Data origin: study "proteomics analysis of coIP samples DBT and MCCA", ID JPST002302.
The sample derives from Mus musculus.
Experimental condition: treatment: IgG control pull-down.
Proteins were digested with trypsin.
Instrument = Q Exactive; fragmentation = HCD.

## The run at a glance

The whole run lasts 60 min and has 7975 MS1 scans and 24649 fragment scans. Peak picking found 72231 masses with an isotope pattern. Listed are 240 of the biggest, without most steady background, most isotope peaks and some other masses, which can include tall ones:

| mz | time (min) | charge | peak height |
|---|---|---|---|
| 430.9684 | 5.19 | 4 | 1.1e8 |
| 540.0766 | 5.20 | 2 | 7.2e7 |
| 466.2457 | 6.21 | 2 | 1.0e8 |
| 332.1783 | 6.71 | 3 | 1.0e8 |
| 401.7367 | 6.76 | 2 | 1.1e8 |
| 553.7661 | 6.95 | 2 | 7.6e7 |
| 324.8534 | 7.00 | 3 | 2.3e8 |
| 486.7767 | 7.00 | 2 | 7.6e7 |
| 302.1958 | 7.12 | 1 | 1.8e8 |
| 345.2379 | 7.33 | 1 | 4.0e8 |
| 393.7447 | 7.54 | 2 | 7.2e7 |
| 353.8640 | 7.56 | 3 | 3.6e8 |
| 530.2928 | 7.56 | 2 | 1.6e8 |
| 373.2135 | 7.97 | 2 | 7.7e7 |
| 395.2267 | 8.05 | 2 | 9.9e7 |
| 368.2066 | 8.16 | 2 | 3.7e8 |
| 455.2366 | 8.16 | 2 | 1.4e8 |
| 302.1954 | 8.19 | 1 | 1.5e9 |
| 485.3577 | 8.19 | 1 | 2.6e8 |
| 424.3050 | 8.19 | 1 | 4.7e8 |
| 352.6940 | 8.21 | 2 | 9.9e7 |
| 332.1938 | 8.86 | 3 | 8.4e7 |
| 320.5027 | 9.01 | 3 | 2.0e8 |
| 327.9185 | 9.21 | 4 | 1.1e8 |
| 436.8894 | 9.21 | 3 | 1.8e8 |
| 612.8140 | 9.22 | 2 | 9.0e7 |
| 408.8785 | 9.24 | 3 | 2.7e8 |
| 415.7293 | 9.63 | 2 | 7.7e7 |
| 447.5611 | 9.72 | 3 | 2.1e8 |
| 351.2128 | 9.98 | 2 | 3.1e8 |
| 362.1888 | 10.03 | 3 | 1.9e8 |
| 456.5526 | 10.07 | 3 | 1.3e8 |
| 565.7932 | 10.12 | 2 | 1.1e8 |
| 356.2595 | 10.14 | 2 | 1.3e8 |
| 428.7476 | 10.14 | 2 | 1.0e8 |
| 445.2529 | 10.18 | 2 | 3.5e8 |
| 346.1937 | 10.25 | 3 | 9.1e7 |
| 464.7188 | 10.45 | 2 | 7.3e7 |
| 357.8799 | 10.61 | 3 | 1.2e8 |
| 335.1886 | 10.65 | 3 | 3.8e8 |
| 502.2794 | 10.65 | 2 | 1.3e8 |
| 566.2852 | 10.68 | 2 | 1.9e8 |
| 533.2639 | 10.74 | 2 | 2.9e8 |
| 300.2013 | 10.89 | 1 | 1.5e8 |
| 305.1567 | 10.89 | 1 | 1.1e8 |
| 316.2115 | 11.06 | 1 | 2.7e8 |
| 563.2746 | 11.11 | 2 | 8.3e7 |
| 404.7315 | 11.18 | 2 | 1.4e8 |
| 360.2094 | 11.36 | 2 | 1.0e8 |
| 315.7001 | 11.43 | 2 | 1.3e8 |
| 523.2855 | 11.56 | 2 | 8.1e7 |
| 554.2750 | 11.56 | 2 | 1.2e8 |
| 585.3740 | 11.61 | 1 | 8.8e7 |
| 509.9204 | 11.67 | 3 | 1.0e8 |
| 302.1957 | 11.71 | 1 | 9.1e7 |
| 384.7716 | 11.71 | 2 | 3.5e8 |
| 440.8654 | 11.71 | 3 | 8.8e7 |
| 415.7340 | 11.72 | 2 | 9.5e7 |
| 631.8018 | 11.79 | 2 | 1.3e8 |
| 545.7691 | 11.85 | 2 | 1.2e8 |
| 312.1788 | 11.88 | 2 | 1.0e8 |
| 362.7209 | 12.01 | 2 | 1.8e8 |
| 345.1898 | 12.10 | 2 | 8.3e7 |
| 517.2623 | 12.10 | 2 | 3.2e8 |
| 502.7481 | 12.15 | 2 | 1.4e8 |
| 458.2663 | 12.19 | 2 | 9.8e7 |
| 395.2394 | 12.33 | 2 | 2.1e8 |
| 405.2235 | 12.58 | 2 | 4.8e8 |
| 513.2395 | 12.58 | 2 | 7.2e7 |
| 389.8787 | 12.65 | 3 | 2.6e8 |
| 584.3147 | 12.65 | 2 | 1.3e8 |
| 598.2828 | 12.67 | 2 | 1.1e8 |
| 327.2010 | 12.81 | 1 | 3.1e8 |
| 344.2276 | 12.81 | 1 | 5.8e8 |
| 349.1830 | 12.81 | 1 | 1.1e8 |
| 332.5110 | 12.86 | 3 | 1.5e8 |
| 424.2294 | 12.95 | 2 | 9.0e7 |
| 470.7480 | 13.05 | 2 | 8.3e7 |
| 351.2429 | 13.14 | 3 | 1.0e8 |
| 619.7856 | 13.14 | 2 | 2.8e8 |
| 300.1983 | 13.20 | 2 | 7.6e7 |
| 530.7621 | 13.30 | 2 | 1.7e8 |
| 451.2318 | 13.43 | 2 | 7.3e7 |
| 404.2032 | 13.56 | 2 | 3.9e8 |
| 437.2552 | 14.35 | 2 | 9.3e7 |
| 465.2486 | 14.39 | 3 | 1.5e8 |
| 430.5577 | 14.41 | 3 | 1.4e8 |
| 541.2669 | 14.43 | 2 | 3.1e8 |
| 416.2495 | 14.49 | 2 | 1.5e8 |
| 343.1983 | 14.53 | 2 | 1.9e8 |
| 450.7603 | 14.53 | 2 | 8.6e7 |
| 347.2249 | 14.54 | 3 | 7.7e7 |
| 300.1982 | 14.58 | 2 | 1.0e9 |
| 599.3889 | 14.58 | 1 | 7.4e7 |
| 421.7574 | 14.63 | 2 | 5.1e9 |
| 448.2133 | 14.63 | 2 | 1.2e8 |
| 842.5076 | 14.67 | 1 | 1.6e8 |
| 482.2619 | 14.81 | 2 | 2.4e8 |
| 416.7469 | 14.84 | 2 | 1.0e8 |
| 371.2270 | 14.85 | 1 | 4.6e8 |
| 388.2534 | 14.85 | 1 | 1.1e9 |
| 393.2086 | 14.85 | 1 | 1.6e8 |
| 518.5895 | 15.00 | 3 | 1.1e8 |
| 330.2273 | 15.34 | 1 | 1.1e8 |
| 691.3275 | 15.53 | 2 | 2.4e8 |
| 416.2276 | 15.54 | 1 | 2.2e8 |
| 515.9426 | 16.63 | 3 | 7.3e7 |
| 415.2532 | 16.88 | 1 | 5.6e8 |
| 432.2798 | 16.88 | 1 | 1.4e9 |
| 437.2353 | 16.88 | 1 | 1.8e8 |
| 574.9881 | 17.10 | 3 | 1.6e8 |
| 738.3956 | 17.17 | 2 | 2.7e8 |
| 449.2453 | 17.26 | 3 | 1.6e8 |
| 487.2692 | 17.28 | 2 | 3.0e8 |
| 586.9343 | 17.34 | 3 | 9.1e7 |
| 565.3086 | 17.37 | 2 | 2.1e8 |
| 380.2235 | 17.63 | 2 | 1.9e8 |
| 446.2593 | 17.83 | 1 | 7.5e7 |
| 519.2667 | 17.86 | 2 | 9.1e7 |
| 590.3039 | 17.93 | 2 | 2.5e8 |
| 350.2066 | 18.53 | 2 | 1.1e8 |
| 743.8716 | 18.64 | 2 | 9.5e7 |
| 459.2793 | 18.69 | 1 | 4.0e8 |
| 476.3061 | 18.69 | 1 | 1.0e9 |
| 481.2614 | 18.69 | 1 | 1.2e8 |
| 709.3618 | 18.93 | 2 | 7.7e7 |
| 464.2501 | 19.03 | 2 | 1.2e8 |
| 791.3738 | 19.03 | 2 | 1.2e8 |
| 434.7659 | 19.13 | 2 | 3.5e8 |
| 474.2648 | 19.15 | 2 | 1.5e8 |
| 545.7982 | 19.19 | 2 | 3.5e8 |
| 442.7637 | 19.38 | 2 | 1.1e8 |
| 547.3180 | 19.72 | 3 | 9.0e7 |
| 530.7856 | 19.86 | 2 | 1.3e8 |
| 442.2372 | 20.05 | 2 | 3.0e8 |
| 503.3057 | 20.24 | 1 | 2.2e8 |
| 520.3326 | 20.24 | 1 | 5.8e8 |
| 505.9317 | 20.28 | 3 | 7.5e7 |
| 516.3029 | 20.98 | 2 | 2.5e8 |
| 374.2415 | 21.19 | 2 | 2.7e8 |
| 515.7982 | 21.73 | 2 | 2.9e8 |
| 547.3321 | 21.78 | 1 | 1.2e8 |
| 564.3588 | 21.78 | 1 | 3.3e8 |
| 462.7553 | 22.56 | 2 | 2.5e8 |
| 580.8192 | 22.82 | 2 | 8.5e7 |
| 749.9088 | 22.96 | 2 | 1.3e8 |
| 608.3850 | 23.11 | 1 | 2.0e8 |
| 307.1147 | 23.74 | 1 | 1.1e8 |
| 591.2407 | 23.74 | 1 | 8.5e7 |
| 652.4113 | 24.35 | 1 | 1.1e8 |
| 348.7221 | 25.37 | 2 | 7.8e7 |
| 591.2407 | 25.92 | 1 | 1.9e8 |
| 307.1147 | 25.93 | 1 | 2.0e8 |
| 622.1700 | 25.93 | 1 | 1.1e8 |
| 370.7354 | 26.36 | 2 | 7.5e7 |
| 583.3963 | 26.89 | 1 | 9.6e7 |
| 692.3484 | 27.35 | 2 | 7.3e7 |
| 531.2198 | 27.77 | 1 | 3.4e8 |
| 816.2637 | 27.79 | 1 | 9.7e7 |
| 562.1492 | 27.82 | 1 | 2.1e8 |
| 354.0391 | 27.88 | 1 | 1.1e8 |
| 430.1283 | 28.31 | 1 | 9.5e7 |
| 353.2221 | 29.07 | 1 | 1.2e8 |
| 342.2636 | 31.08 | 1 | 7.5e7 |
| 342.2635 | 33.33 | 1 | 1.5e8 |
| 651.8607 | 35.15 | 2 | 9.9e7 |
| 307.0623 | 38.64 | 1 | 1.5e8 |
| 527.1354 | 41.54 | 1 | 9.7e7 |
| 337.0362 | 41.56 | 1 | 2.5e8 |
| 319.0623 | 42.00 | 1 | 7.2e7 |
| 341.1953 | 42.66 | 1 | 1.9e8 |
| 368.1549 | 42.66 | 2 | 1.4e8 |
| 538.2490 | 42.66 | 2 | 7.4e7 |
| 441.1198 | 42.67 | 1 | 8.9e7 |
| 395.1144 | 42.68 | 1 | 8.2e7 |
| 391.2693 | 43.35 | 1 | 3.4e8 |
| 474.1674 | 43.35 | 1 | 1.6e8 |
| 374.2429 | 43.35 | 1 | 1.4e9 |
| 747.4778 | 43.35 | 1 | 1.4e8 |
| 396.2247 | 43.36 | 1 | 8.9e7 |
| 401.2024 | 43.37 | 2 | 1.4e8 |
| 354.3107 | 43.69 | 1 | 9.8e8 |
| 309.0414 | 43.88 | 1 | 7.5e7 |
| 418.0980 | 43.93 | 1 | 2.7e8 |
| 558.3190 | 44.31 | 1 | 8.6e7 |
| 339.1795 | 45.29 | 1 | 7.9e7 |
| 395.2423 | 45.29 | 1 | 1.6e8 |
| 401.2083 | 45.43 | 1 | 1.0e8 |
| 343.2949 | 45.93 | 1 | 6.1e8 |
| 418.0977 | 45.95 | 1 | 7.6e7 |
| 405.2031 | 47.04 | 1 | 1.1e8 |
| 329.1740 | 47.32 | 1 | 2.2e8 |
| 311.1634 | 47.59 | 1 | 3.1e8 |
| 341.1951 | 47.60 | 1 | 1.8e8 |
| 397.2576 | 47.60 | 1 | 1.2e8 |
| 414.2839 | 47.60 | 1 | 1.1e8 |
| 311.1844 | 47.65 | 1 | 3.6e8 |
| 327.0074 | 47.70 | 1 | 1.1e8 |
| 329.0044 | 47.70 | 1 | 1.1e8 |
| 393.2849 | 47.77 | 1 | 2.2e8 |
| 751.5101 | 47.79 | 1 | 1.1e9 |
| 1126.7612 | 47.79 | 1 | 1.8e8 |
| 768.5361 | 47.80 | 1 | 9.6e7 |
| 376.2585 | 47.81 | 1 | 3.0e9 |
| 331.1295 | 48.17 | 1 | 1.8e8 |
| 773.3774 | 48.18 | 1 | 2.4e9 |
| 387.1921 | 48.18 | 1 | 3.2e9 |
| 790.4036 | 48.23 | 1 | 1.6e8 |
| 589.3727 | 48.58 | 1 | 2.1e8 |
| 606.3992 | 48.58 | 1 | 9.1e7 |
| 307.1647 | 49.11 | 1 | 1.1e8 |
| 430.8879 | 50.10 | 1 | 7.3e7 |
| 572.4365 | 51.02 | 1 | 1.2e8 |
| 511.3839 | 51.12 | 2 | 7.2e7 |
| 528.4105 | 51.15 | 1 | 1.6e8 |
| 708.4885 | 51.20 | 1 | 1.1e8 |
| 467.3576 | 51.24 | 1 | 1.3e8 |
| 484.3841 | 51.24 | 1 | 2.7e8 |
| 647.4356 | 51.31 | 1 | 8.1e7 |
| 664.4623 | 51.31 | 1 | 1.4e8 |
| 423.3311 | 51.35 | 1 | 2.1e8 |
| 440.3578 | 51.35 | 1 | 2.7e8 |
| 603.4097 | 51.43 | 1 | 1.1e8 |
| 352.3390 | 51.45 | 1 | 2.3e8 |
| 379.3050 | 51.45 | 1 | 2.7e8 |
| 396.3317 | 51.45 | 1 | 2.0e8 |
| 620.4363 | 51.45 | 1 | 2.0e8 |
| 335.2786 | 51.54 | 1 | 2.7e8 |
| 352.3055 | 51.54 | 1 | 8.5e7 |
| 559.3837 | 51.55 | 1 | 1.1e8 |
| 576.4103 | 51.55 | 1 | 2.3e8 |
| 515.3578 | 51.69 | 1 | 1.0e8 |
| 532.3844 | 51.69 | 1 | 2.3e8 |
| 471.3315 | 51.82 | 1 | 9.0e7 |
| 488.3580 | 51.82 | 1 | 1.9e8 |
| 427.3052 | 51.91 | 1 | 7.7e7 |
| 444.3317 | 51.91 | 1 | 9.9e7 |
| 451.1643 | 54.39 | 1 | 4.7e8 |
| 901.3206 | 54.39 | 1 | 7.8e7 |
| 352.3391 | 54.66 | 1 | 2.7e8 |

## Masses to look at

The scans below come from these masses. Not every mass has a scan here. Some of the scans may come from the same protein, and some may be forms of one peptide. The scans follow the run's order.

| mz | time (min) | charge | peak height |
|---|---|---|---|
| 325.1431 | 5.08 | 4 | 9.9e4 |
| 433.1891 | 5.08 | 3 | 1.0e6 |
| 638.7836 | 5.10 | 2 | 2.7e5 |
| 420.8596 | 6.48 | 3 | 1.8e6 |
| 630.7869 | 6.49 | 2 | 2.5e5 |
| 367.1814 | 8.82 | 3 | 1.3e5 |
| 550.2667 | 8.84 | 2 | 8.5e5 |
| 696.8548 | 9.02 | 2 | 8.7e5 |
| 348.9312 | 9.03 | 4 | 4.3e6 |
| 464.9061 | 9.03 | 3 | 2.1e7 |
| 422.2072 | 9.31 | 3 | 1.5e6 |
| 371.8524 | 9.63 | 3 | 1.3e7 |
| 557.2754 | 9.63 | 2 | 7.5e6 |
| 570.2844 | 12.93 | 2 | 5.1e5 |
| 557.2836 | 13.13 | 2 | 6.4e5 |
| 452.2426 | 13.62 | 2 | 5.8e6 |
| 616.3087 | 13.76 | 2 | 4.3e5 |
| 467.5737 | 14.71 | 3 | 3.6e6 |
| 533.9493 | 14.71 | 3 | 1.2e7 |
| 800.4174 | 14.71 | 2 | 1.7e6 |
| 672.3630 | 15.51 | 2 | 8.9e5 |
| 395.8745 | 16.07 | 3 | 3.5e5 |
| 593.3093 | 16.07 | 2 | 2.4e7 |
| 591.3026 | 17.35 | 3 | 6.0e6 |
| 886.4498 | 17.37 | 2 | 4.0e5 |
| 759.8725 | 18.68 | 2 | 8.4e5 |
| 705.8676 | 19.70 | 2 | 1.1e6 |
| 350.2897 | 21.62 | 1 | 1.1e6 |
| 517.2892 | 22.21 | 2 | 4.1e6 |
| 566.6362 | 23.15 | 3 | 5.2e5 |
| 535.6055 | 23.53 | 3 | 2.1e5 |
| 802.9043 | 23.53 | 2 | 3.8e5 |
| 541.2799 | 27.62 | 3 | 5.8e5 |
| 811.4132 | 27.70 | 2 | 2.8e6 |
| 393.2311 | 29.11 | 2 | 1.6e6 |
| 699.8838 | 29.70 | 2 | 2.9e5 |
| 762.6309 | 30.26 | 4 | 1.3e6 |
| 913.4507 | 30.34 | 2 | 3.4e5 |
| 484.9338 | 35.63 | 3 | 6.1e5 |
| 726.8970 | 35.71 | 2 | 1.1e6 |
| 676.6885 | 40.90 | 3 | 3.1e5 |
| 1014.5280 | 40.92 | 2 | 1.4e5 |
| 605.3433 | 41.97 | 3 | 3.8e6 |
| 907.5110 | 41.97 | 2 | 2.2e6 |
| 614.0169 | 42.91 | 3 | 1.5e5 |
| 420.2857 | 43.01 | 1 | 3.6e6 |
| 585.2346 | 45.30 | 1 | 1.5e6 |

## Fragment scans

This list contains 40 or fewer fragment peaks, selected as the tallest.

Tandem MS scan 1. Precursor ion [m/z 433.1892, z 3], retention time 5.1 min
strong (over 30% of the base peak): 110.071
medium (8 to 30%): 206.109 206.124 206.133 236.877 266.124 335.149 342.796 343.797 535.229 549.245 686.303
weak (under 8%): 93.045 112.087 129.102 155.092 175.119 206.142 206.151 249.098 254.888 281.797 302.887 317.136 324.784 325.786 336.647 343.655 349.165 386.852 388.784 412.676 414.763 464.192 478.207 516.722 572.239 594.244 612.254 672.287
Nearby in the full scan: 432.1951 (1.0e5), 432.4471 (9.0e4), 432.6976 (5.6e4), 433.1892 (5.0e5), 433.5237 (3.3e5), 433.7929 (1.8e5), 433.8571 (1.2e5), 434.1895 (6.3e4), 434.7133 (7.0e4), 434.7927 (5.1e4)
Matched peaks: y1+ +R 175.12, y2+ +C(cam) 335.15, y3+ +E(me) 478.21, y4+ +A 549.25, y5+ +H 686.30, y5++ 343.66, y8++ +C(cam)SV 516.72, b2+ +HQ 266.12, b5+ +C(cam)SV 612.25, y2-H2O+ 317.14, y9-NH3++ 572.24, b2-NH3+ 249.10, b5-H2O+ 594.24, immonium H 110.07, immonium R-NH3 112.09
What it could be:
1. HQC(cam)SVHAE(me)C(cam)R | 85%
2. none of these | 15%
From: Nidogen-1 (Nid1, P10493)

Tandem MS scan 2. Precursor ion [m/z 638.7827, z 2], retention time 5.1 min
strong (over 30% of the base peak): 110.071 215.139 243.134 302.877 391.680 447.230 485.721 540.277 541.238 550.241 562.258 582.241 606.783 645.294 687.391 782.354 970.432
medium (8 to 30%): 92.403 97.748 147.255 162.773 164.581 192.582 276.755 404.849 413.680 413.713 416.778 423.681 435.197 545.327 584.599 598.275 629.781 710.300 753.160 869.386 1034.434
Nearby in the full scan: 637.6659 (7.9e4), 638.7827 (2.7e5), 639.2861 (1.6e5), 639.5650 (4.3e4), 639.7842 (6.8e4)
Matched peaks: y4+ 447.23, y5+ +D 562.26, y7++ +HM(ox) 423.68, y9+ +TS 1034.43, y10++ +E 582.24, b2+ +IE 243.13, y6-CH4SO+ 645.29, y7-CH4SO+ 782.35, y7-CH4SO++ 391.68, y8-CH4SO+ 869.39, y9-CH4SO+ 970.43, y10-CH4SO++ 550.24, a2+ 215.14, p-CH4SO++ 606.78, p-H2O++ 629.78, immonium H 110.07
What it could be:
1. IETSHM(ox)DGTNR | 75%
2. none of these | 25%
From: Nidogen-1 (Nid1, P10493), if the peptide is right

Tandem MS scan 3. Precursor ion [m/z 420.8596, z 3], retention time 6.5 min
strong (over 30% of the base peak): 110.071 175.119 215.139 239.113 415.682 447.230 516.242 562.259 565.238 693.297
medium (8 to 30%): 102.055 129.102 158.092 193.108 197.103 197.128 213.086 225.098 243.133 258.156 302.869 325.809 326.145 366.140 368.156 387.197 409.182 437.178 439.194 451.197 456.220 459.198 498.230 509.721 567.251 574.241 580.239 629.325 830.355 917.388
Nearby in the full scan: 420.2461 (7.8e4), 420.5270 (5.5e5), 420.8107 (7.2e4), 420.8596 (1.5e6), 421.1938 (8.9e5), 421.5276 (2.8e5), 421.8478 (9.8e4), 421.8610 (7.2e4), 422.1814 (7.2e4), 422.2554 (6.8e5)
Matched peaks: y1+ +R 175.12, y4+ +GTN 447.23, y5+ +D 562.26, y6+ +M 693.30, y7+ +H 830.36, y7++ 415.68, y8+ +S 917.39, y8++ 459.20, y9++ +T 509.72, y10++ +E 574.24, b2+ +IE 243.13, y1-NH3+ 158.09, y10-H2O++ 565.24, a2+ 215.14, int. SH-CO 197.10, int. SH 225.10, int. TSH 326.15, immonium E 102.06, immonium H 110.07
What it could be:
1. IETSHMDGTNR | 99%
From: Nidogen-1 (Nid1, P10493)
Apparently also in the isolation window: THEAQIQEM(ox)R [z=3] - b2+ 239.11, b3+ 368.16, b4+ 439.19, y3+ 451.20, b5+ 567.25

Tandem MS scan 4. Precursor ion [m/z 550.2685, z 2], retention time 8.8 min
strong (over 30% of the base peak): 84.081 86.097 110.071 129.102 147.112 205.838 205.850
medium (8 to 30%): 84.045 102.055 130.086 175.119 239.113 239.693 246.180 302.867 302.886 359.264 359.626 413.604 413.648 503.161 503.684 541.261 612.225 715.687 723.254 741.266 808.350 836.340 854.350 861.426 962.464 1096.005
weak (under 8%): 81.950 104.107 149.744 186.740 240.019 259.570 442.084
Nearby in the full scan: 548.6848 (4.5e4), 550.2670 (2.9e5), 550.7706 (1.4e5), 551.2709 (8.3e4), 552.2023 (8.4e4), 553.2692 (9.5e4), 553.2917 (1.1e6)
Matched peaks: y1+ +K 147.11, y2+ +V 246.18, y3+ +L 359.26, y8+ 962.46, b2+ +HT 239.11, b5+ +DQ(deam)E 612.23, b6+ +E 741.27, b7+ +L 854.35, y1-H2O+ 129.10, y1-NH3+ 130.09, b6-H2O+ 723.25, b7-H2O+ 836.34, p-H2O++ 541.26, int. DQ(deam)EE 503.16, immonium E-H2O 84.05, immonium K-NH3 84.08, immonium L/I 86.10, immonium E 102.06, immonium H 110.07
What it could be:
1. HTDQ(deam)EELVK | 95%
From: Collagen alpha-3(VI) chain (Col6a3, E9PWQ3)

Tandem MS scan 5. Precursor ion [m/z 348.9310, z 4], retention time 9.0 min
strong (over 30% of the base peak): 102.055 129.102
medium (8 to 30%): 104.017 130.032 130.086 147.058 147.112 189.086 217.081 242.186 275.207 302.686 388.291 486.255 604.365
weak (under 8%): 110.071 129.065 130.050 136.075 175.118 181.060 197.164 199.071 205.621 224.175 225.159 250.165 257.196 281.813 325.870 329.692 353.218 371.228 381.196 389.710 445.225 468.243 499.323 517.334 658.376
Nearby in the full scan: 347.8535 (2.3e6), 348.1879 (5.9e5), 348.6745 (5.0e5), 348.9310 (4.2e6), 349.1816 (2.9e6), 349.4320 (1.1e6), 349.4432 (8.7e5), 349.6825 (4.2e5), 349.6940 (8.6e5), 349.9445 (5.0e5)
Matched peaks: y1+ +K 147.11, y2+ +K 275.21, y3+ +L 388.29, y4+ +E 517.33, y6++ +C(cam)T 389.71, b2+ +KL 242.19, b3+ +E 371.23, b4+ +D 486.26, y1-H2O+ 129.10, y1-NH3+ 130.09, y2-H2O+ 257.20, y4-H2O+ 499.32, y4-H2O++ 250.17, y6-NH3++ 381.20, y7-H2O++ 445.23, b2-H2O+ 224.18, b2-NH3+ 225.16, b3-H2O+ 353.22, b4-H2O+ 468.24, immonium E 102.06
What it could be:
1. KLEDEC(cam)TELKK | 99%
From: Myosin-7B (Myh7b, A2AQP0)

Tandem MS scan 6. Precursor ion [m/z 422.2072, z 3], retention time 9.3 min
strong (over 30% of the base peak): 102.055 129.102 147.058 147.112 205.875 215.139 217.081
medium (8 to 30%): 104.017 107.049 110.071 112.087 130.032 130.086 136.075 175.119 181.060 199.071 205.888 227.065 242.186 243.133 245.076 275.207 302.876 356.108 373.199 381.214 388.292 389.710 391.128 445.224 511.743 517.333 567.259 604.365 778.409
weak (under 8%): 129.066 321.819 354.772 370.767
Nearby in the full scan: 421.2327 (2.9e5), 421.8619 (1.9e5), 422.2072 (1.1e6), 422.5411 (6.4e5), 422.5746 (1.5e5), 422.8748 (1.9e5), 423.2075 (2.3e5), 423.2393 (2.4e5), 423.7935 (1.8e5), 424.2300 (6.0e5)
Against scan 5, the neutral mass is about 128.10 Da lighter. Recurring here: scan 5's y1+, y2+, y3+, y4+ and y6++. Shifted by that mass: that scan's b3+ to 243.13 (b2+ here).
Matched peaks: y1+ +K 147.11, y2+ +K 275.21, y3+ +L 388.29, y4+ +E 517.33, y6+ +C(cam)T 778.41, y6++ 389.71, y8++ +DE 511.74, b2+ +LE 243.13, y1-H2O+ 129.10, y1-NH3+ 130.09, y7-H2O++ 445.22, y9-H2O++ 567.26, a2+ 215.14, int. EC(cam)T 391.13, immonium E 102.06
What it could be:
1. LEDEC(cam)TELKK | 99%
From: Myosin-7B (Myh7b, A2AQP0)

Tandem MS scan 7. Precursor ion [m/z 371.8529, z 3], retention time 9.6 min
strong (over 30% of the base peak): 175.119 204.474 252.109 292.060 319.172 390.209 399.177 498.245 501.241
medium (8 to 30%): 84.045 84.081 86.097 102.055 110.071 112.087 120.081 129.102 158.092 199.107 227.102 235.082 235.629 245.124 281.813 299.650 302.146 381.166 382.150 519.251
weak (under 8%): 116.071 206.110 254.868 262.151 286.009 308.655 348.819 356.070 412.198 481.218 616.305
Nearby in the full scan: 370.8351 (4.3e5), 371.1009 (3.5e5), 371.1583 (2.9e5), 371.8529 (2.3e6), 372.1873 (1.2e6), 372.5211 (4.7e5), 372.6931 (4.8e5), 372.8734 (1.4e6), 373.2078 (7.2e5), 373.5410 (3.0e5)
Matched peaks: y1+ +R 175.12, y2+ +S 262.15, y3+ +G 319.17, y4+ +A 390.21, y5+ +E 519.25, y6+ +P 616.31, y6++ 308.66, b2+ +NH 252.11, b3+ +F 399.18, b4+ +V 498.25, y1-NH3+ 158.09, y2-NH3+ 245.12, y3-NH3+ 302.15, y5-H2O+ 501.24, y6-H2O++ 299.65, b2-NH3+ 235.08, b3-H2O+ 381.17, b3-NH3+ 382.15, b4-NH3+ 481.22, int. PE-CO 199.11, int. PE 227.10, immonium E-H2O 84.05, immonium E 102.06, immonium H 110.07, immonium R-NH3 112.09, immonium F 120.08
What it could be:
1. NHFVPEAGSR | 99%
From: Collagen alpha-3(VI) chain (Col6a3, E9PWQ3)

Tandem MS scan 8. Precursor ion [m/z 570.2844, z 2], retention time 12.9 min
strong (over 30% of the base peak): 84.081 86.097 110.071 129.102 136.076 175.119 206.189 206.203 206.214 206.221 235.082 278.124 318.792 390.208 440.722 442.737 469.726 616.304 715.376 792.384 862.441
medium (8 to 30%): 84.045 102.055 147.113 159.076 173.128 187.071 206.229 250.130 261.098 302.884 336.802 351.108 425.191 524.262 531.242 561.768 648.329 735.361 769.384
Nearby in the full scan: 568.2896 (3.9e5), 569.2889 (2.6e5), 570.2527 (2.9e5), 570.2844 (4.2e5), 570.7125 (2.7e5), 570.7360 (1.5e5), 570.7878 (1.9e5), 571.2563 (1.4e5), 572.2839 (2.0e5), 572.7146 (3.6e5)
Against scan 7, the neutral mass is about 26.02 Da heavier. Shared peaks include that scan's y1+, y4+ and y6+. Moved by the same mass: scan 7's b2+ to 278.12, b3+ to 425.19, b4+ to 524.26.
Matched peaks: y1+ +R 175.12, y4+ +AGS 390.21, y6+ +PE 616.30, y7+ +V 715.38, y8+ +F 862.44, b2+ +(+26)-NH 278.12, b3+ +F 425.19, b4+ +V 524.26, b2-NH3+ 261.10, a2+ 250.13, p-NH3++ 561.77, immonium E-H2O 84.05, immonium E 102.06, immonium H 110.07
What it could be:
1. (+26)-NHFVPEAGSR | 85%
2. none of these | 15%
From: Collagen alpha-3(VI) chain (Col6a3, E9PWQ3)

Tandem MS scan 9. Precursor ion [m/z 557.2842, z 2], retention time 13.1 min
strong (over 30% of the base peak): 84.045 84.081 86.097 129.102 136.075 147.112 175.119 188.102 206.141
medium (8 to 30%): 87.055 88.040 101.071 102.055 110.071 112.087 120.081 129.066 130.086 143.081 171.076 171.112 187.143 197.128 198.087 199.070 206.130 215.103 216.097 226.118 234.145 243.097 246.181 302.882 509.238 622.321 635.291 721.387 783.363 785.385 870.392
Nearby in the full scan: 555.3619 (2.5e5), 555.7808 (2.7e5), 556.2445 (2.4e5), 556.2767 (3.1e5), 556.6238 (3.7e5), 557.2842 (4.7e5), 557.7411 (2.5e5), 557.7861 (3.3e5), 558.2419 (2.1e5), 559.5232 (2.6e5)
Matched peaks: y1+ +K 147.11, y2+ +S 234.15, y4+ +QM(ox) 509.24, y5+ +L 622.32, y6+ +Y 785.39, b2+ +NT 216.10, y1-H2O+ 129.10, y1-NH3+ 130.09, y6-CH4SO+ 721.39, b2-H2O+ 198.09, b2-NH3+ 199.07, a1+ 87.06, a2+ 188.10, immonium Q-NH3 84.05, immonium K-NH3 84.08, immonium L/I 86.10, immonium Q 101.07, immonium Y 136.08
What it could be:
1. NTLYLQM(ox)SK | 99%
From: Igh protein (Igh, Q4V9Z4)

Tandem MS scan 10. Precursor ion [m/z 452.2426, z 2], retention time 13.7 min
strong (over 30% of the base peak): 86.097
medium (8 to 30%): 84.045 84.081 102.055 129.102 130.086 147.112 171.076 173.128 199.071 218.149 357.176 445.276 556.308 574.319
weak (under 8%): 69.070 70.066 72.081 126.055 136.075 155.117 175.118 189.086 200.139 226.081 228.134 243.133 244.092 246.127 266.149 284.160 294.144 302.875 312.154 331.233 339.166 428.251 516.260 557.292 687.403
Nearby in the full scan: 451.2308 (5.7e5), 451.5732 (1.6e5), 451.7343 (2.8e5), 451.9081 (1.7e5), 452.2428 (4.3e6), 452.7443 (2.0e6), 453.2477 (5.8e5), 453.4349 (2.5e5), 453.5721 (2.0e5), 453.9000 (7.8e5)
Matched peaks: y1+ +K 147.11, y2+ +A 218.15, y3+ +L 331.23, y4+ +N 445.28, y5+ +E 574.32, y6+ +I 687.40, y1-H2O+ 129.10, y1-NH3+ 130.09, y2-H2O+ 200.14, y4-NH3+ 428.25, y5-H2O+ 556.31, y5-NH3+ 557.29, b2-H2O+ 199.07, b3-H2O+ 312.15, a1+ 102.06, a2+ 189.09, int. EN-H2O 226.08, int. NL 228.13, int. IE 243.13, int. EN 244.09, int. IEN-H2O 339.17, int. IEN 357.18, immonium E-H2O 84.05, immonium K-NH3 84.08, immonium L/I 86.10
What it could be:
1. ESIENLAK | 99%
From: Nidogen-1 (Nid1, P10493)

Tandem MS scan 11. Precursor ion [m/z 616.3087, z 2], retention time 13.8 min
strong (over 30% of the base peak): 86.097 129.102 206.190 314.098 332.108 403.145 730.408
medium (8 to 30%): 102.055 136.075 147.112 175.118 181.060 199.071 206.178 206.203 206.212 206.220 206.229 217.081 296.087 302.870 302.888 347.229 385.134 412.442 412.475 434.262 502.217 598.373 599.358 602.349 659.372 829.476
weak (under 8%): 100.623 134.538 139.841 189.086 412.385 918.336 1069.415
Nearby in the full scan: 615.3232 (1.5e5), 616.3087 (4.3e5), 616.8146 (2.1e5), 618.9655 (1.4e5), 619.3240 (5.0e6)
Matched peaks: y1+ +K 147.11, y3+ +SL 347.23, y4+ +S 434.26, y6+ +PA 602.35, y7+ +G 659.37, y8+ +A 730.41, y9+ +V 829.48, b2+ +(ac)-SS 217.08, b3+ +D 332.11, b4+ +A 403.15, b5+ +V 502.22, y1-H2O+ 129.10, b2-H2O+ 199.07, b3-H2O+ 314.10, b4-H2O+ 385.13, a1+ 102.06, a2+ 189.09, immonium L/I 86.10
What it could be:
1. (ac)-SSDAVAGPASSLK | 85%
2. none of these | 15%
From: Collagen alpha-3(VI) chain (Col6a3, E9PWQ3)

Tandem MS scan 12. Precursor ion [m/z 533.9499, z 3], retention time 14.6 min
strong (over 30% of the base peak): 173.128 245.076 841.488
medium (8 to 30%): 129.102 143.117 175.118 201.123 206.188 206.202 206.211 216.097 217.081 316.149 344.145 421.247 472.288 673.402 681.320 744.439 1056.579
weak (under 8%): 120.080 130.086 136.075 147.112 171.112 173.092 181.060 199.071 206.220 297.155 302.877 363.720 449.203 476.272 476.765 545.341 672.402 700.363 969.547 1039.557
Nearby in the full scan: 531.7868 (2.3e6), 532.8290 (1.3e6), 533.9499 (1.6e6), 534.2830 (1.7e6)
Matched peaks: y1+ +R 175.12, y4+ +ELK 545.34, y5+ +Q 673.40, y6+ +A 744.44, y7+ +P 841.49, y7++ 421.25, y8+ +Q 969.55, y9+ +S 1056.58, y12++ +DEV 700.36, b2+ +SL 201.12, b3+ +D 316.15, y6-H2O++ 363.72, y8-H2O++ 476.27, y8-NH3++ 476.77, y9-NH3+ 1039.56, a2+ 173.13, int. SQ 216.10, int. DE-CO 217.08, int. DE 245.08, int. QPA 297.16, int. DEV 344.15
What it could be:
1. SLDEVSQPAQELKR | 99%
From: Collagen alpha-3(VI) chain (Col6a3, E9PWQ3)

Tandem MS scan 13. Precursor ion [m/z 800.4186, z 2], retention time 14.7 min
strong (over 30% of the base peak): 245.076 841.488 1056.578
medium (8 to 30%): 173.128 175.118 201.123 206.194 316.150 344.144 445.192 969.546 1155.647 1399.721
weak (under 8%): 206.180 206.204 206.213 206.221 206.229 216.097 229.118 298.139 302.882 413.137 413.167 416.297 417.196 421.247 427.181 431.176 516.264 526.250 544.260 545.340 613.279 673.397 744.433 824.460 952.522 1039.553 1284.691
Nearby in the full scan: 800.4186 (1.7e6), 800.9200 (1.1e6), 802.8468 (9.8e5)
Same neutral mass as scan 12, at another charge and at about the same time. The peaks in common include scan 12's y1+, y4+, y5+, y6+, y7+, y7++, y8+ and y9+.
Matched peaks: y1+ +R 175.12, y3+ +LK 416.30, y4+ +E 545.34, y5+ +Q 673.40, y6+ +A 744.43, y7+ +P 841.49, y7++ 421.25, y8+ +Q 969.55, y9+ +S 1056.58, y10+ +V 1155.65, y11+ +E 1284.69, y12+ +D 1399.72, b2+ +SL 201.12, b3+ +D 316.15, b4+ +E 445.19, b5+ +V 544.26, y7-NH3+ 824.46, y8-NH3+ 952.52, y9-NH3+ 1039.55, b3-H2O+ 298.14, b4-H2O+ 427.18, b5-H2O+ 526.25, b6-H2O+ 613.28, a2+ 173.13, a4+ 417.20, a5+ 516.26, int. SQ 216.10, int. LD 229.12, int. DE 245.08, int. DEV 344.14, int. DEVS 431.18
What it could be:
1. SLDEVSQPAQELKR | 99%
From: Collagen alpha-3(VI) chain (Col6a3, E9PWQ3)

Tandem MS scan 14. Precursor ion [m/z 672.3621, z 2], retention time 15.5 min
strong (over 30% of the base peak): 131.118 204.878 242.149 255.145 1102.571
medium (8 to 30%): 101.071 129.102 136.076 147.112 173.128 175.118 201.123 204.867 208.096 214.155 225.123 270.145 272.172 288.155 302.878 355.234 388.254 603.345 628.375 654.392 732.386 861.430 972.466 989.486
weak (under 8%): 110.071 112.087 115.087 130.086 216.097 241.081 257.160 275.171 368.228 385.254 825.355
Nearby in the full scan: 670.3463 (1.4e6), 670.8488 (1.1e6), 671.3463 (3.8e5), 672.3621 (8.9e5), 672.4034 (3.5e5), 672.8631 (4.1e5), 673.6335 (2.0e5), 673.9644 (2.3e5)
Matched peaks: y1+ +K 147.11, y2+ +Q 275.17, y3+ +L 388.25, y5+ +SQ 603.35, y6+ +E 732.39, y7+ +E 861.43, y8+ +Q 989.49, y9+ +L 1102.57, b2+ +LQ 242.15, b3+ +L 355.23, y1-H2O+ 129.10, y1-NH3+ 130.09, y2-H2O+ 257.16, y8-NH3+ 972.47, b2-NH3+ 225.12, a2+ 214.16, immonium Q 101.07
What it could be:
1. LQLQEESQLQK | 99%
From: Hydroxysteroid dehydrogenase-like protein 2 (Hsdl2, Q2TPA8)

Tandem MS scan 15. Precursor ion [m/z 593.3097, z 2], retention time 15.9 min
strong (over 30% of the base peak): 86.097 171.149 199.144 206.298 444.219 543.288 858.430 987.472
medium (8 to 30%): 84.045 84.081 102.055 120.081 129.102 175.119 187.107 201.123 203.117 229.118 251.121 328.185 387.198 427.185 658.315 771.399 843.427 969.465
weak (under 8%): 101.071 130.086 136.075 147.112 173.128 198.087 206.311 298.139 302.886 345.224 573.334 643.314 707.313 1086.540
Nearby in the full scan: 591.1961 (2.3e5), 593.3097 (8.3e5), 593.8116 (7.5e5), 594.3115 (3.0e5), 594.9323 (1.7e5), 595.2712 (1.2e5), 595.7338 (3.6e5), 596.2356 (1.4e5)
Matched peaks: y1+ +R 175.12, y3+ +PD 387.20, y4+ +G 444.22, y5+ +V 543.29, y6+ +D 658.32, y7+ +L 771.40, y8+ +S 858.43, y9+ +E 987.47, y10+ +V 1086.54, b2+ +VV 199.14, b3+ +E 328.19, y9-H2O+ 969.47, a2+ 171.15, int. SL-CO 173.13, int. SL 201.12, int. VE 229.12, immonium E-H2O 84.05, immonium L/I 86.10, immonium E 102.06
What it could be:
1. VVESLDVGPDR | 99%
From: Collagen alpha-3(VI) chain (Col6a3, E9PWQ3)

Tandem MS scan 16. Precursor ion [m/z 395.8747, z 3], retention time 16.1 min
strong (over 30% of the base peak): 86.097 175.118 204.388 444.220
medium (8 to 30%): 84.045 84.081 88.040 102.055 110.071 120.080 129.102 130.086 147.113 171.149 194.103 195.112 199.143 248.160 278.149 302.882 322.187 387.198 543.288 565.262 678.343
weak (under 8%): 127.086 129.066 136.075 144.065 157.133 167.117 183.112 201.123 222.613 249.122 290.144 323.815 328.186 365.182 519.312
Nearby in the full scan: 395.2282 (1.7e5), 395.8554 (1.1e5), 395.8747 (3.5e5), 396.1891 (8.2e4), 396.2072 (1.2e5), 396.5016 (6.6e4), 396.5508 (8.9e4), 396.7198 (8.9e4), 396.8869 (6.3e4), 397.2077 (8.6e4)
The same neutral mass as scan 15, at another charge and at about the same time. Recurring here: that scan's b2+, b3+, y1+, y3+, y4+ and y5+.
Matched peaks: y1+ +R 175.12, y2+ +D 290.14, y3+ +P 387.20, y3++ 194.10, y4+ +G 444.22, y4++ 222.61, y5+ +V 543.29, b2+ +VV 199.14, b3+ +E 328.19, a2+ 171.15, immonium E-H2O 84.05, immonium L/I 86.10, immonium D 88.04, immonium E 102.06
What it could be:
1. VVESLDVGPDR | 99%
From: Collagen alpha-3(VI) chain (Col6a3, E9PWQ3)

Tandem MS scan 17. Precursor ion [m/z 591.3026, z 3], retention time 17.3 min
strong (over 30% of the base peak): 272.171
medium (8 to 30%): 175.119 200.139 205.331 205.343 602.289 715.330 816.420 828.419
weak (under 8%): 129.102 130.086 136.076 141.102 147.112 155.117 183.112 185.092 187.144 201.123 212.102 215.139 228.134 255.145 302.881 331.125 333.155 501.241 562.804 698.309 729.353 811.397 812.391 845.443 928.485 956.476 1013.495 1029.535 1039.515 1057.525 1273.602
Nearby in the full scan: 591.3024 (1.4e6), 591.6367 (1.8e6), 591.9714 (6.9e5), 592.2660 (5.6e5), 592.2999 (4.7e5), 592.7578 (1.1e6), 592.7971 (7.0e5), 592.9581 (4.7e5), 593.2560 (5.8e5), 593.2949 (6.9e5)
Matched peaks: y1+ +R 175.12, y2+ +P 272.17, y4+ +ND 501.24, y5+ +T 602.29, y7+ +TI 816.42, b2+ +NI 228.13, b6+ 715.33, b7+ +L 828.42, b8+ +Q 956.48, b9+ +T 1057.53, y2-NH3+ 255.15, b6-NH3+ 698.31, b7-NH3+ 811.40, b9-H2O+ 1039.52, a2+ 200.14, a8+ 928.49, a9+ 1029.54, int. TI-CO 187.14, int. TI 215.14, int. TND 331.13
What it could be:
1. NIDRTDLQTITNDPR | 99%
From: Collagen alpha-3(VI) chain (Col6a3, E9PWQ3)

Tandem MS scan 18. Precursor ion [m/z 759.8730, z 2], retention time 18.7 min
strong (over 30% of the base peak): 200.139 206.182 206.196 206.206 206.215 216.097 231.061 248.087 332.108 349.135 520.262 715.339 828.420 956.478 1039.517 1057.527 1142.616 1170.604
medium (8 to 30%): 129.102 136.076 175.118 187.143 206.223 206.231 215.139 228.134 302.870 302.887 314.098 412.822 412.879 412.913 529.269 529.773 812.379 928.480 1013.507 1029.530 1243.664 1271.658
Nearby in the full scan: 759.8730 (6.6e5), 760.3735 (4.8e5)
Against scan 17, this peptide measures about 253.15 Da lighter. Recurring here: that scan's b2+, b6+, b7+, b8+ and b9+. Shifted by that mass: scan 17's y4+ to 248.09 (y2+ here), y5+ to 349.14 (y3+ here).
Matched peaks: y2+ +ND 248.09, y3+ +T 349.14, b2+ +NI 228.13, b6+ 715.34, b7+ +L 828.42, b8+ +Q 956.48, b9+ +T 1057.53, b9++ 529.27, b10+ +I 1170.60, b11+ +T 1271.66, y2-NH3+ 231.06, y3-NH3+ 332.11, b9-H2O+ 1039.52, b9-H2O++ 520.26, a2+ 200.14, a8+ 928.48, a9+ 1029.53, a10+ 1142.62, a11+ 1243.66, int. TI-CO 187.14, int. TI 215.14, int. TN 216.10, b9++ isotope 529.77
What it could be:
1. NIDRTDLQTITND | 99%
From: Collagen alpha-3(VI) chain (Col6a3, E9PWQ3)

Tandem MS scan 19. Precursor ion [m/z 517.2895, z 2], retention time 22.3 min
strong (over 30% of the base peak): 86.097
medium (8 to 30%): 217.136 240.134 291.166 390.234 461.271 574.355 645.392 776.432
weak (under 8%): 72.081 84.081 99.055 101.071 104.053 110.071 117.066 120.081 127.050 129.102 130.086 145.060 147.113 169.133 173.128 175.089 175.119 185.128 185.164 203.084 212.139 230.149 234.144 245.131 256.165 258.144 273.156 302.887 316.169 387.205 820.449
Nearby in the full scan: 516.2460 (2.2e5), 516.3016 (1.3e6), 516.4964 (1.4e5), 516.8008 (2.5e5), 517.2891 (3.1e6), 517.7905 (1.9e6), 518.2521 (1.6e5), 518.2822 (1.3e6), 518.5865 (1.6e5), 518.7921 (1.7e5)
Matched peaks: y1+ +K 147.11, y2+ +S 234.14, y3+ +G 291.17, y4+ +V 390.23, y5+ +A 461.27, y6+ +L 574.36, y7+ +A 645.39, y8+ +M 776.43, b2+ +GS 145.06, b3+ +I 258.14, y1-H2O+ 129.10, y1-NH3+ 130.09, y3-H2O+ 273.16, b2-H2O+ 127.05, b3-H2O+ 240.13, a2+ 117.07, a3+ 230.15, int. MA-CO 175.09, int. AL 185.13, int. MA 203.08, int. IM-CO 217.14, int. IM 245.13, int. ALA 256.17, int. IMA 316.17, int. MALA 387.21, immonium V 72.08, immonium K-NH3 84.08, immonium L/I 86.10, immonium M 104.05
What it could be:
1. GSIMALAVGSK | 99%
From: Collagen alpha-3(VI) chain (Col6a3, E9PWQ3)

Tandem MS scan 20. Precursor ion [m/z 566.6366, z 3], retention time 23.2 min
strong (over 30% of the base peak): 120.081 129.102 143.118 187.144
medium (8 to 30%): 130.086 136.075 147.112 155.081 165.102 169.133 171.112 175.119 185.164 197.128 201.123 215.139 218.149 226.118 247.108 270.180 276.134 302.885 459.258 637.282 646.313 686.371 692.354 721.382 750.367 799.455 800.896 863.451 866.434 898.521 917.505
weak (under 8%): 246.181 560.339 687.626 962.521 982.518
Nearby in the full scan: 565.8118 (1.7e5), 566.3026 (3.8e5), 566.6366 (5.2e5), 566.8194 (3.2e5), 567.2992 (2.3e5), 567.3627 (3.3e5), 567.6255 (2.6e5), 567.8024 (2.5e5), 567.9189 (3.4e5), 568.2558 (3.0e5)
Matched peaks: y1+ +K 147.11, y2+ +A 218.15, y5+ +QTL 560.34, y9+ 982.52, b2+ +TL 215.14, y1-H2O+ 129.10, y1-NH3+ 130.09, y2-NH3+ 201.12, b2-H2O+ 197.13, a2+ 187.14, int. QP 226.12, int. FQ 276.13, immonium F 120.08, immonium Y 136.08
What it could be:
1. TLFQPQTGTYQTLAK at M+1 | 90%
From: SEC24 homolog C, COPII coat complex component (Sec24c, G3X972)

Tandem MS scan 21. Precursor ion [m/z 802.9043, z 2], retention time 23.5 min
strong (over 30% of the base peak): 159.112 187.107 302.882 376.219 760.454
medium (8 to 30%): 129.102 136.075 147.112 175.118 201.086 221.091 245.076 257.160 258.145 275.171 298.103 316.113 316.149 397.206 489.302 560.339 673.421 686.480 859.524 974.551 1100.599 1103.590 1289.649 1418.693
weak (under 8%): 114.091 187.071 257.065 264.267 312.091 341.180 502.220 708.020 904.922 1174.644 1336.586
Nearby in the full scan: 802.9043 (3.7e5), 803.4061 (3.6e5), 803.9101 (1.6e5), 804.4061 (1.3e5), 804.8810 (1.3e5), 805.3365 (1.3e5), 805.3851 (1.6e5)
Matched peaks: y1+ +K 147.11, y2+ +Q 275.17, y3+ +T 376.22, y4+ +L 489.30, y5+ +A 560.34, y6+ +L 673.42, y7+ +S 760.45, y8+ +V 859.52, y9+ +D 974.55, y10+ +Q(deam) 1103.59, y12+ +DA 1289.65, y13+ +E 1418.69, b2+ +SV 187.11, b3+ +E 316.15, b5+ +DA 502.22, y1-H2O+ 129.10, y2-H2O+ 257.16, y2-NH3+ 258.15, a2+ 159.11, int. DA 187.07, int. AQ(deam) 201.09, int. ED 245.08, int. EDA-H2O 298.10, int. EDA 316.11
What it could be:
1. SVEDAQ(deam)DVSLALTQK | 99%
From: Collagen alpha-3(VI) chain (Col6a3, E9PWQ3)

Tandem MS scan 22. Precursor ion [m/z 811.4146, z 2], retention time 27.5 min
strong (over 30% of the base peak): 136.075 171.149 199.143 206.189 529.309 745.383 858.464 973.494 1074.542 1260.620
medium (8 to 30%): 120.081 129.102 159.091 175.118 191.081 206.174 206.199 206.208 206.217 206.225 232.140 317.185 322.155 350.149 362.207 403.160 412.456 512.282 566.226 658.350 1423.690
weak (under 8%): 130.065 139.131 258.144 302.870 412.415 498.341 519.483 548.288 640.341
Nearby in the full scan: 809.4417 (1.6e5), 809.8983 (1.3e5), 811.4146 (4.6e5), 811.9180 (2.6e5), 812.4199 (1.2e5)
Matched peaks: y1+ +R 175.12, y2+ +G 232.14, y5+ +PSI 529.31, y6+ +E 658.35, y7+ +S 745.38, y8+ +I 858.46, y9+ +D 973.49, y10+ +T 1074.54, y11+ +W 1260.62, y12+ +Y 1423.69, b2+ +VV 199.14, b3+ +Y 362.21, b4+ +W 548.29, y5-NH3+ 512.28, y6-H2O+ 640.34, a2+ 171.15, int. SIG 258.14, int. YW-CO 322.16, int. YW 350.15, int. WTD 403.16, int. YWTD 566.23, immonium Y 136.08, immonium W 159.09
What it could be:
1. VVYWTDISEPSIGR | 99%
From: Nidogen-1 (Nid1, P10493)

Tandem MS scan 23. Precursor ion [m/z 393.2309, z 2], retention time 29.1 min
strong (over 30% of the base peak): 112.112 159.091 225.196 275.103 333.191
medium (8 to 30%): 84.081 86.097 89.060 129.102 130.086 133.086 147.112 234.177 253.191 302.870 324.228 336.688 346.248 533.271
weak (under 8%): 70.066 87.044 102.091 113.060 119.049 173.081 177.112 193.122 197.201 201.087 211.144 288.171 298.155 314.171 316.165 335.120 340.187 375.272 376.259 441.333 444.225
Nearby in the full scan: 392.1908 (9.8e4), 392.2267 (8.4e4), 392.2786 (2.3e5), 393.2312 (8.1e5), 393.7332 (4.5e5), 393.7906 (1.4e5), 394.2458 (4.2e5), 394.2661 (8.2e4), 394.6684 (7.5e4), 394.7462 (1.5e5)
Matched peaks: y3+ +TGR 333.19, y6++ +IPE 336.69, b3+ +LIP 324.23, y3-NH3+ 316.17, y4-H2O+ 444.23, immonium P 70.07, immonium L/I 86.10
What it could be:
1. LIPETGR | 35%
2. LLPETGR | 35%
3. none of these | 30%
From: Capping protein-inhibiting regulator of actin dynamics (Cracd, Q5PR69), if the peptide is right

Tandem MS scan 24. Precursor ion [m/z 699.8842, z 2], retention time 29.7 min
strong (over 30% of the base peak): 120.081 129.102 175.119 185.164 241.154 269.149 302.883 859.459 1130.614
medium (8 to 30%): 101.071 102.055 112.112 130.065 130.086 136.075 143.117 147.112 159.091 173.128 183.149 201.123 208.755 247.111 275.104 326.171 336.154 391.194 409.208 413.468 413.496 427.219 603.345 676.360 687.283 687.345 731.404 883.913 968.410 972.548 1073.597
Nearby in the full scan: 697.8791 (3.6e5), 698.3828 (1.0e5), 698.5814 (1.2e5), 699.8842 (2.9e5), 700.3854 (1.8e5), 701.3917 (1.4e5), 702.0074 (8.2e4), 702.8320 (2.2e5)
Matched peaks: y1+ +R 175.12, y3+ +SE 391.19, y5+ +VI 603.35, y6+ +Q 731.40, y7+ +Q 859.46, y8+ +I 972.55, y9+ +T 1073.60, y10+ +G 1130.61, b2+ +(+26)-EL 269.15, b3+ +G 326.17, b4+ +T 427.22, b4-H2O+ 409.21, a2+ 241.15, int. IS-CO 173.13, int. IS 201.12, immonium Q 101.07, immonium E 102.06
What it could be:
1. (+26)-ELGTIQQVISER | 85%
2. none of these | 15%
From: Collagen alpha-3(VI) chain (Col6a3, E9PWQ3)

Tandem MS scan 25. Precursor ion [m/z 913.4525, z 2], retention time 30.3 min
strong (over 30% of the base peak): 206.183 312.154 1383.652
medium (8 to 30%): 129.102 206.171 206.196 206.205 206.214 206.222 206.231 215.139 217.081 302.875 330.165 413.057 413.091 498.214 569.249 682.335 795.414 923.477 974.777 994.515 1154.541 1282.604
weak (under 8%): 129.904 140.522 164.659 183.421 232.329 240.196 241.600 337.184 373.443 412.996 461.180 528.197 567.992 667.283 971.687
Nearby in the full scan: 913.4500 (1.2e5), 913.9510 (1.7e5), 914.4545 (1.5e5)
Matched peaks: y3+ +C(cam)YR 498.21, y4+ +A 569.25, y5+ +L 682.34, y6+ +I 795.41, y7+ +Q 923.48, y8+ +A 994.52, y9+ +C(cam) 1154.54, y10+ +Q 1282.60, y11+ +T 1383.65, b2+ +DT 217.08, b3+ +L 330.17, b3-H2O+ 312.15, int. TQC(cam)A 461.18
What it could be:
1. DTLITQC(cam)AQILAC(cam)YR | 99%
From: SEC24 homolog C, COPII coat complex component (Sec24c, G3X972)

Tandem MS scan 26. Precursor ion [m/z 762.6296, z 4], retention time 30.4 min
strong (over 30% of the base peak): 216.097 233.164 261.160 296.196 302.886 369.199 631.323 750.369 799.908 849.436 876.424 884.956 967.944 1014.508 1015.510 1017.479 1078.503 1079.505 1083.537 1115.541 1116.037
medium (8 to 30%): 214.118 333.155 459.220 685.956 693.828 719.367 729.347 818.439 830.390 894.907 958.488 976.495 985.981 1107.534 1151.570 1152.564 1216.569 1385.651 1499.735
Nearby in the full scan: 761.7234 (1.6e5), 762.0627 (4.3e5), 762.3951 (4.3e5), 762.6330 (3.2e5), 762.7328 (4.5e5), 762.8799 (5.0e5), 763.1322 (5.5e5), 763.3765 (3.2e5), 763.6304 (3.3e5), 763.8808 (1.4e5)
Matched peaks: y3+ +HGR 369.20, y6+ +VM(ox)N 729.35, y9+ +SYV 1078.50, y16++ 967.94, y17++ +V 1017.48, y19++ +PV 1115.54, b2+ +IF 261.16, b7+ 719.37, b8+ +V 818.44, y9-CH4SO+ 1014.51, y19-CH4SO++ 1083.54, y25-NH3++ 1385.65, b18-H2O++ 976.50, b21-NH3++ 1151.57, a2+ 233.16, int. VPV 296.20, y9-CH4SO+ isotope 1015.51, y9+ isotope 1079.51, y19++ isotope 1116.04
What it could be:
1. IFVGSSQVPVVFENTDLHSYVVM(ox)NHGR | 90%
From: Nidogen-1 (Nid1, P10493)

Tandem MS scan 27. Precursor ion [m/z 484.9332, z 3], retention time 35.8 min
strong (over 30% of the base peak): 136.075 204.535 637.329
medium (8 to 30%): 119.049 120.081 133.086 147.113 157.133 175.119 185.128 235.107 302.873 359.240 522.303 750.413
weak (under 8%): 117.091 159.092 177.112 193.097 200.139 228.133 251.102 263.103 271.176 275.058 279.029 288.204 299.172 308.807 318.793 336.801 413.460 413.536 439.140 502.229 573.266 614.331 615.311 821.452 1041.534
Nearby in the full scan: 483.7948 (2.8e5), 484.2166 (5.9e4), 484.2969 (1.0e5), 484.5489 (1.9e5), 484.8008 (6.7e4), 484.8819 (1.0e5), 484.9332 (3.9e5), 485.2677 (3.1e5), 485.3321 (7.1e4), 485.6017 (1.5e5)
Matched peaks: y1+ +R 175.12, y2+ +L 288.20, y3+ +A 359.24, y4+ +Y 522.30, y5+ +D 637.33, y6+ +L 750.41, y7+ +A 821.45, y9+ +GY 1041.53, b2+ +AL 185.13, b3+ +N 299.17, b6-H2O+ 614.33, b6-NH3+ 615.31, a2+ 157.13, a3+ 271.18, int. LN-CO 200.14, int. LN 228.13, int. YA 235.11, immonium Y 136.08
What it could be:
1. ALNLGYALDYALR | 99%
From: Collagen alpha-3(VI) chain (Col6a3, E9PWQ3)

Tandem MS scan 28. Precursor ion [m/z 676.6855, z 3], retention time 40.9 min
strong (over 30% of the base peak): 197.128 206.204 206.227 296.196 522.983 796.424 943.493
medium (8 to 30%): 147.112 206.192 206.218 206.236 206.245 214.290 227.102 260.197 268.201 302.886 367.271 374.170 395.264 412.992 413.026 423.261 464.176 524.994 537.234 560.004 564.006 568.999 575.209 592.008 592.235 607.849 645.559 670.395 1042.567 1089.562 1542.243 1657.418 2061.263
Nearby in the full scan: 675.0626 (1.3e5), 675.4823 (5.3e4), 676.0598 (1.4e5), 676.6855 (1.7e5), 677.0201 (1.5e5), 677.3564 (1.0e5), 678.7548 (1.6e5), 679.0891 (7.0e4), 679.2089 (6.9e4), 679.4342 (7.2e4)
Matched peaks: y1+ +K 147.11, y2+ +L 260.20, y3+ +Y 423.26, y6+ +PEF 796.42, y7+ +F 943.49, y8+ +V 1042.57, b2+ +(+26)-IG 197.13, b3+ +V 296.20, b4+ +V 395.26, b6+ +QF 670.40, a3+ 268.20, a4+ 367.27, int. FPE 374.17, int. FSND 464.18, int. PEFY 537.23
What it could be:
1. (+26)-IGVVQFSNDVFPEFYLK | 90%
From: Collagen alpha-3(VI) chain (Col6a3, E9PWQ3)

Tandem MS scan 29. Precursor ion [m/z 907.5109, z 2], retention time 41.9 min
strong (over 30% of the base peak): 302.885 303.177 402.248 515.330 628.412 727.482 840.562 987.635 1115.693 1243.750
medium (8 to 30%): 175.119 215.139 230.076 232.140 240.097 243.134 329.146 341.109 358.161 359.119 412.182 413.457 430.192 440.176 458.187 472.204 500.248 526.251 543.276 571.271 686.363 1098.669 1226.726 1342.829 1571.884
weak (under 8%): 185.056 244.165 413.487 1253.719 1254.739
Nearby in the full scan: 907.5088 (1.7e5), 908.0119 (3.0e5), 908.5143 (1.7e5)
Matched peaks: y1+ +R 175.12, y2+ +G 232.14, y3+ +A 303.18, y4+ +V 402.25, y5+ +L 515.33, y6+ +L 628.41, y7+ +V 727.48, y8+ +L 840.56, y9+ +F 987.64, y10+ +Q 1115.69, y11+ +Q 1243.75, y12+ +V 1342.83, y14+ +DN 1571.88, b2+ +IE 243.13, b3+ +D 358.16, b4+ +N 472.20, b5+ +V 571.27, y10-NH3+ 1098.67, y11-NH3+ 1226.73, a2+ 215.14, a5+ 543.28, int. DN 230.08, int. DNV 329.15, int. EDN-H2O 341.11, int. EDN 359.12, int. EDNV 458.19
What it could be:
1. IEDNVQQFLVLLVAGR | 99%
From: Collagen alpha-3(VI) chain (Col6a3, E9PWQ3)

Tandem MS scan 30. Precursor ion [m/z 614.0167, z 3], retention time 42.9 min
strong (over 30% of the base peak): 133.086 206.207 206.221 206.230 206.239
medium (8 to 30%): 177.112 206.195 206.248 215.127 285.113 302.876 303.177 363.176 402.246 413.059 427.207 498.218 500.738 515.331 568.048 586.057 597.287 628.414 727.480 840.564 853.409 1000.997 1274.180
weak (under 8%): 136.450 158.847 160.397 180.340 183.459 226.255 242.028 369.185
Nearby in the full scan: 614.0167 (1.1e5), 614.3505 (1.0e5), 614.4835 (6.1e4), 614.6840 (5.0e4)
Against scan 29, this peptide measures about 26.02 Da heavier. Recurring here: that scan's y3+, y4+, y5+, y6+, y7+ and y8+. Moved by the same mass: that scan's b4+ to 498.22, b5+ to 597.29.
Matched peaks: y3+ +AGR 303.18, y4+ +V 402.25, y5+ +L 515.33, y6+ +L 628.41, y7+ +V 727.48, y8+ +L 840.56, b4+ 498.22, b5+ +V 597.29, b7+ +QQ 853.41
What it could be:
1. (+26)-IEDNVQQFLVLLVAGR | 85%
2. none of these | 15%
From: Collagen alpha-3(VI) chain (Col6a3, E9PWQ3)

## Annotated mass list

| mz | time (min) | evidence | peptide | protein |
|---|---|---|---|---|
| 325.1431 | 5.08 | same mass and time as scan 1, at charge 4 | HQC(cam)SVHAE(me)C(cam)R | Nid1 |
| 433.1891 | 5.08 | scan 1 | HQC(cam)SVHAE(me)C(cam)R | Nid1 |
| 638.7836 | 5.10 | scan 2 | IETSHM(ox)DGTNR (uncertain) | Nid1, if the peptide is right |
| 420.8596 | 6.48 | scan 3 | IETSHMDGTNR | Nid1 |
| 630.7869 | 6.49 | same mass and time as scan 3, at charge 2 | IETSHMDGTNR | Nid1 |
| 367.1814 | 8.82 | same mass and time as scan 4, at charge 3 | HTDQ(deam)EELVK | Col6a3 |
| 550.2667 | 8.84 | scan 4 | HTDQ(deam)EELVK | Col6a3 |
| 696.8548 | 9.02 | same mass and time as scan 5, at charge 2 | KLEDEC(cam)TELKK | Myh7b |
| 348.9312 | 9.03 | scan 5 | KLEDEC(cam)TELKK | Myh7b |
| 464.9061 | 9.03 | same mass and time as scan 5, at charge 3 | KLEDEC(cam)TELKK | Myh7b |
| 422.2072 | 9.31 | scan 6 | LEDEC(cam)TELKK | Myh7b |
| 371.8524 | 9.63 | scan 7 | NHFVPEAGSR | Col6a3 |
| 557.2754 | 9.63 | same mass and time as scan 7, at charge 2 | NHFVPEAGSR | Col6a3 |
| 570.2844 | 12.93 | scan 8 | (+26)-NHFVPEAGSR | Col6a3 |
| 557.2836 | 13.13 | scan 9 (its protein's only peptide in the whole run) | NTLYLQM(ox)SK | Igh (rests on one peptide) |
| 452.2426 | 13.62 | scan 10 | ESIENLAK | Nid1 |
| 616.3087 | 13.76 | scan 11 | (ac)-SSDAVAGPASSLK | Col6a3 |
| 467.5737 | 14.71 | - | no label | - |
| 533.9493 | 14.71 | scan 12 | SLDEVSQPAQELKR | Col6a3 |
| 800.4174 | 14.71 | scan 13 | SLDEVSQPAQELKR | Col6a3 |
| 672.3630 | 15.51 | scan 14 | LQLQEESQLQK | Hsdl2 |
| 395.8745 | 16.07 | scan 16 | VVESLDVGPDR | Col6a3 |
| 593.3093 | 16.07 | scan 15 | VVESLDVGPDR | Col6a3 |
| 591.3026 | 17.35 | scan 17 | NIDRTDLQTITNDPR | Col6a3 |
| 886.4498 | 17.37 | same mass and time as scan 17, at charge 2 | NIDRTDLQTITNDPR | Col6a3 |
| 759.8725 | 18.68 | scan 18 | NIDRTDLQTITND | Col6a3 |
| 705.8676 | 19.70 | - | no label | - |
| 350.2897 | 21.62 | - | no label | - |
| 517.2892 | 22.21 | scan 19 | GSIMALAVGSK | Col6a3 |
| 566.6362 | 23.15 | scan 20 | TLFQPQTGTYQTLAK at M+1 | Sec24c |
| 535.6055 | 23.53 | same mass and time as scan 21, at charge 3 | SVEDAQ(deam)DVSLALTQK | Col6a3 |
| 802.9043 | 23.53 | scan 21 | SVEDAQ(deam)DVSLALTQK | Col6a3 |
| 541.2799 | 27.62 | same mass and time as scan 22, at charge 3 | VVYWTDISEPSIGR | Nid1 |
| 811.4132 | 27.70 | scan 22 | VVYWTDISEPSIGR | Nid1 |
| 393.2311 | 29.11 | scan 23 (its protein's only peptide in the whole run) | LIPETGR (only a guess) | Cracd, if the peptide is right (rests on one peptide) |
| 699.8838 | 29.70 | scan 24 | (+26)-ELGTIQQVISER | Col6a3 |
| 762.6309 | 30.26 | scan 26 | IFVGSSQVPVVFENTDLHSYVVM(ox)NHGR | Nid1 |
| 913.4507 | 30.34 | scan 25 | DTLITQC(cam)AQILAC(cam)YR | Sec24c |
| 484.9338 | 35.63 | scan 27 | ALNLGYALDYALR | Col6a3 |
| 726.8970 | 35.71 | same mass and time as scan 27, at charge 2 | ALNLGYALDYALR | Col6a3 |
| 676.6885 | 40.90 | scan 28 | (+26)-IGVVQFSNDVFPEFYLK | Col6a3 |
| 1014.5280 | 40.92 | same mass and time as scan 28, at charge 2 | (+26)-IGVVQFSNDVFPEFYLK | Col6a3 |
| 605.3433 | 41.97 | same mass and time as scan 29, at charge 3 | IEDNVQQFLVLLVAGR | Col6a3 |
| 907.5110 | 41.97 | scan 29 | IEDNVQQFLVLLVAGR | Col6a3 |
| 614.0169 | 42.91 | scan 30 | (+26)-IEDNVQQFLVLLVAGR | Col6a3 |
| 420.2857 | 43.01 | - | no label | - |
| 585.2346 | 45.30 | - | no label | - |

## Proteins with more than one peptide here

- Scans 1, 3, 10, 22 and 26: 5 peptides of Nidogen-1 (Nid1, P10493). These scans cover residues 244-251, 393-402, 440-466, 989-1002 and 1088-1098 of its 1245 residues. Scan 2 may belong here too.
- Scans 4, 7, 8, 11, 12, 13, 15, 16, 17, 18, 19, 21, 24, 27, 28, 29 and 30: 13 peptides of Collagen alpha-3(VI) chain (Col6a3, E9PWQ3). These scans cover residues 560-584, 912-924, 935-963, 1051-1061, 1190-1201, 1369-1377, 1472-1488, 1574-1588, 1726-1735 and 1752-1766 of its 3284 residues.
- Scans 5 and 6: 2 peptides of Myosin-7B (Myh7b, A2AQP0). These scans cover residues 949-959 of its 1941 residues.
- Scans 20 and 25: 2 peptides of SEC24 homolog C, COPII coat complex component (Sec24c, G3X972). These scans cover residues 673-687 and 871-885 of its 1096 residues.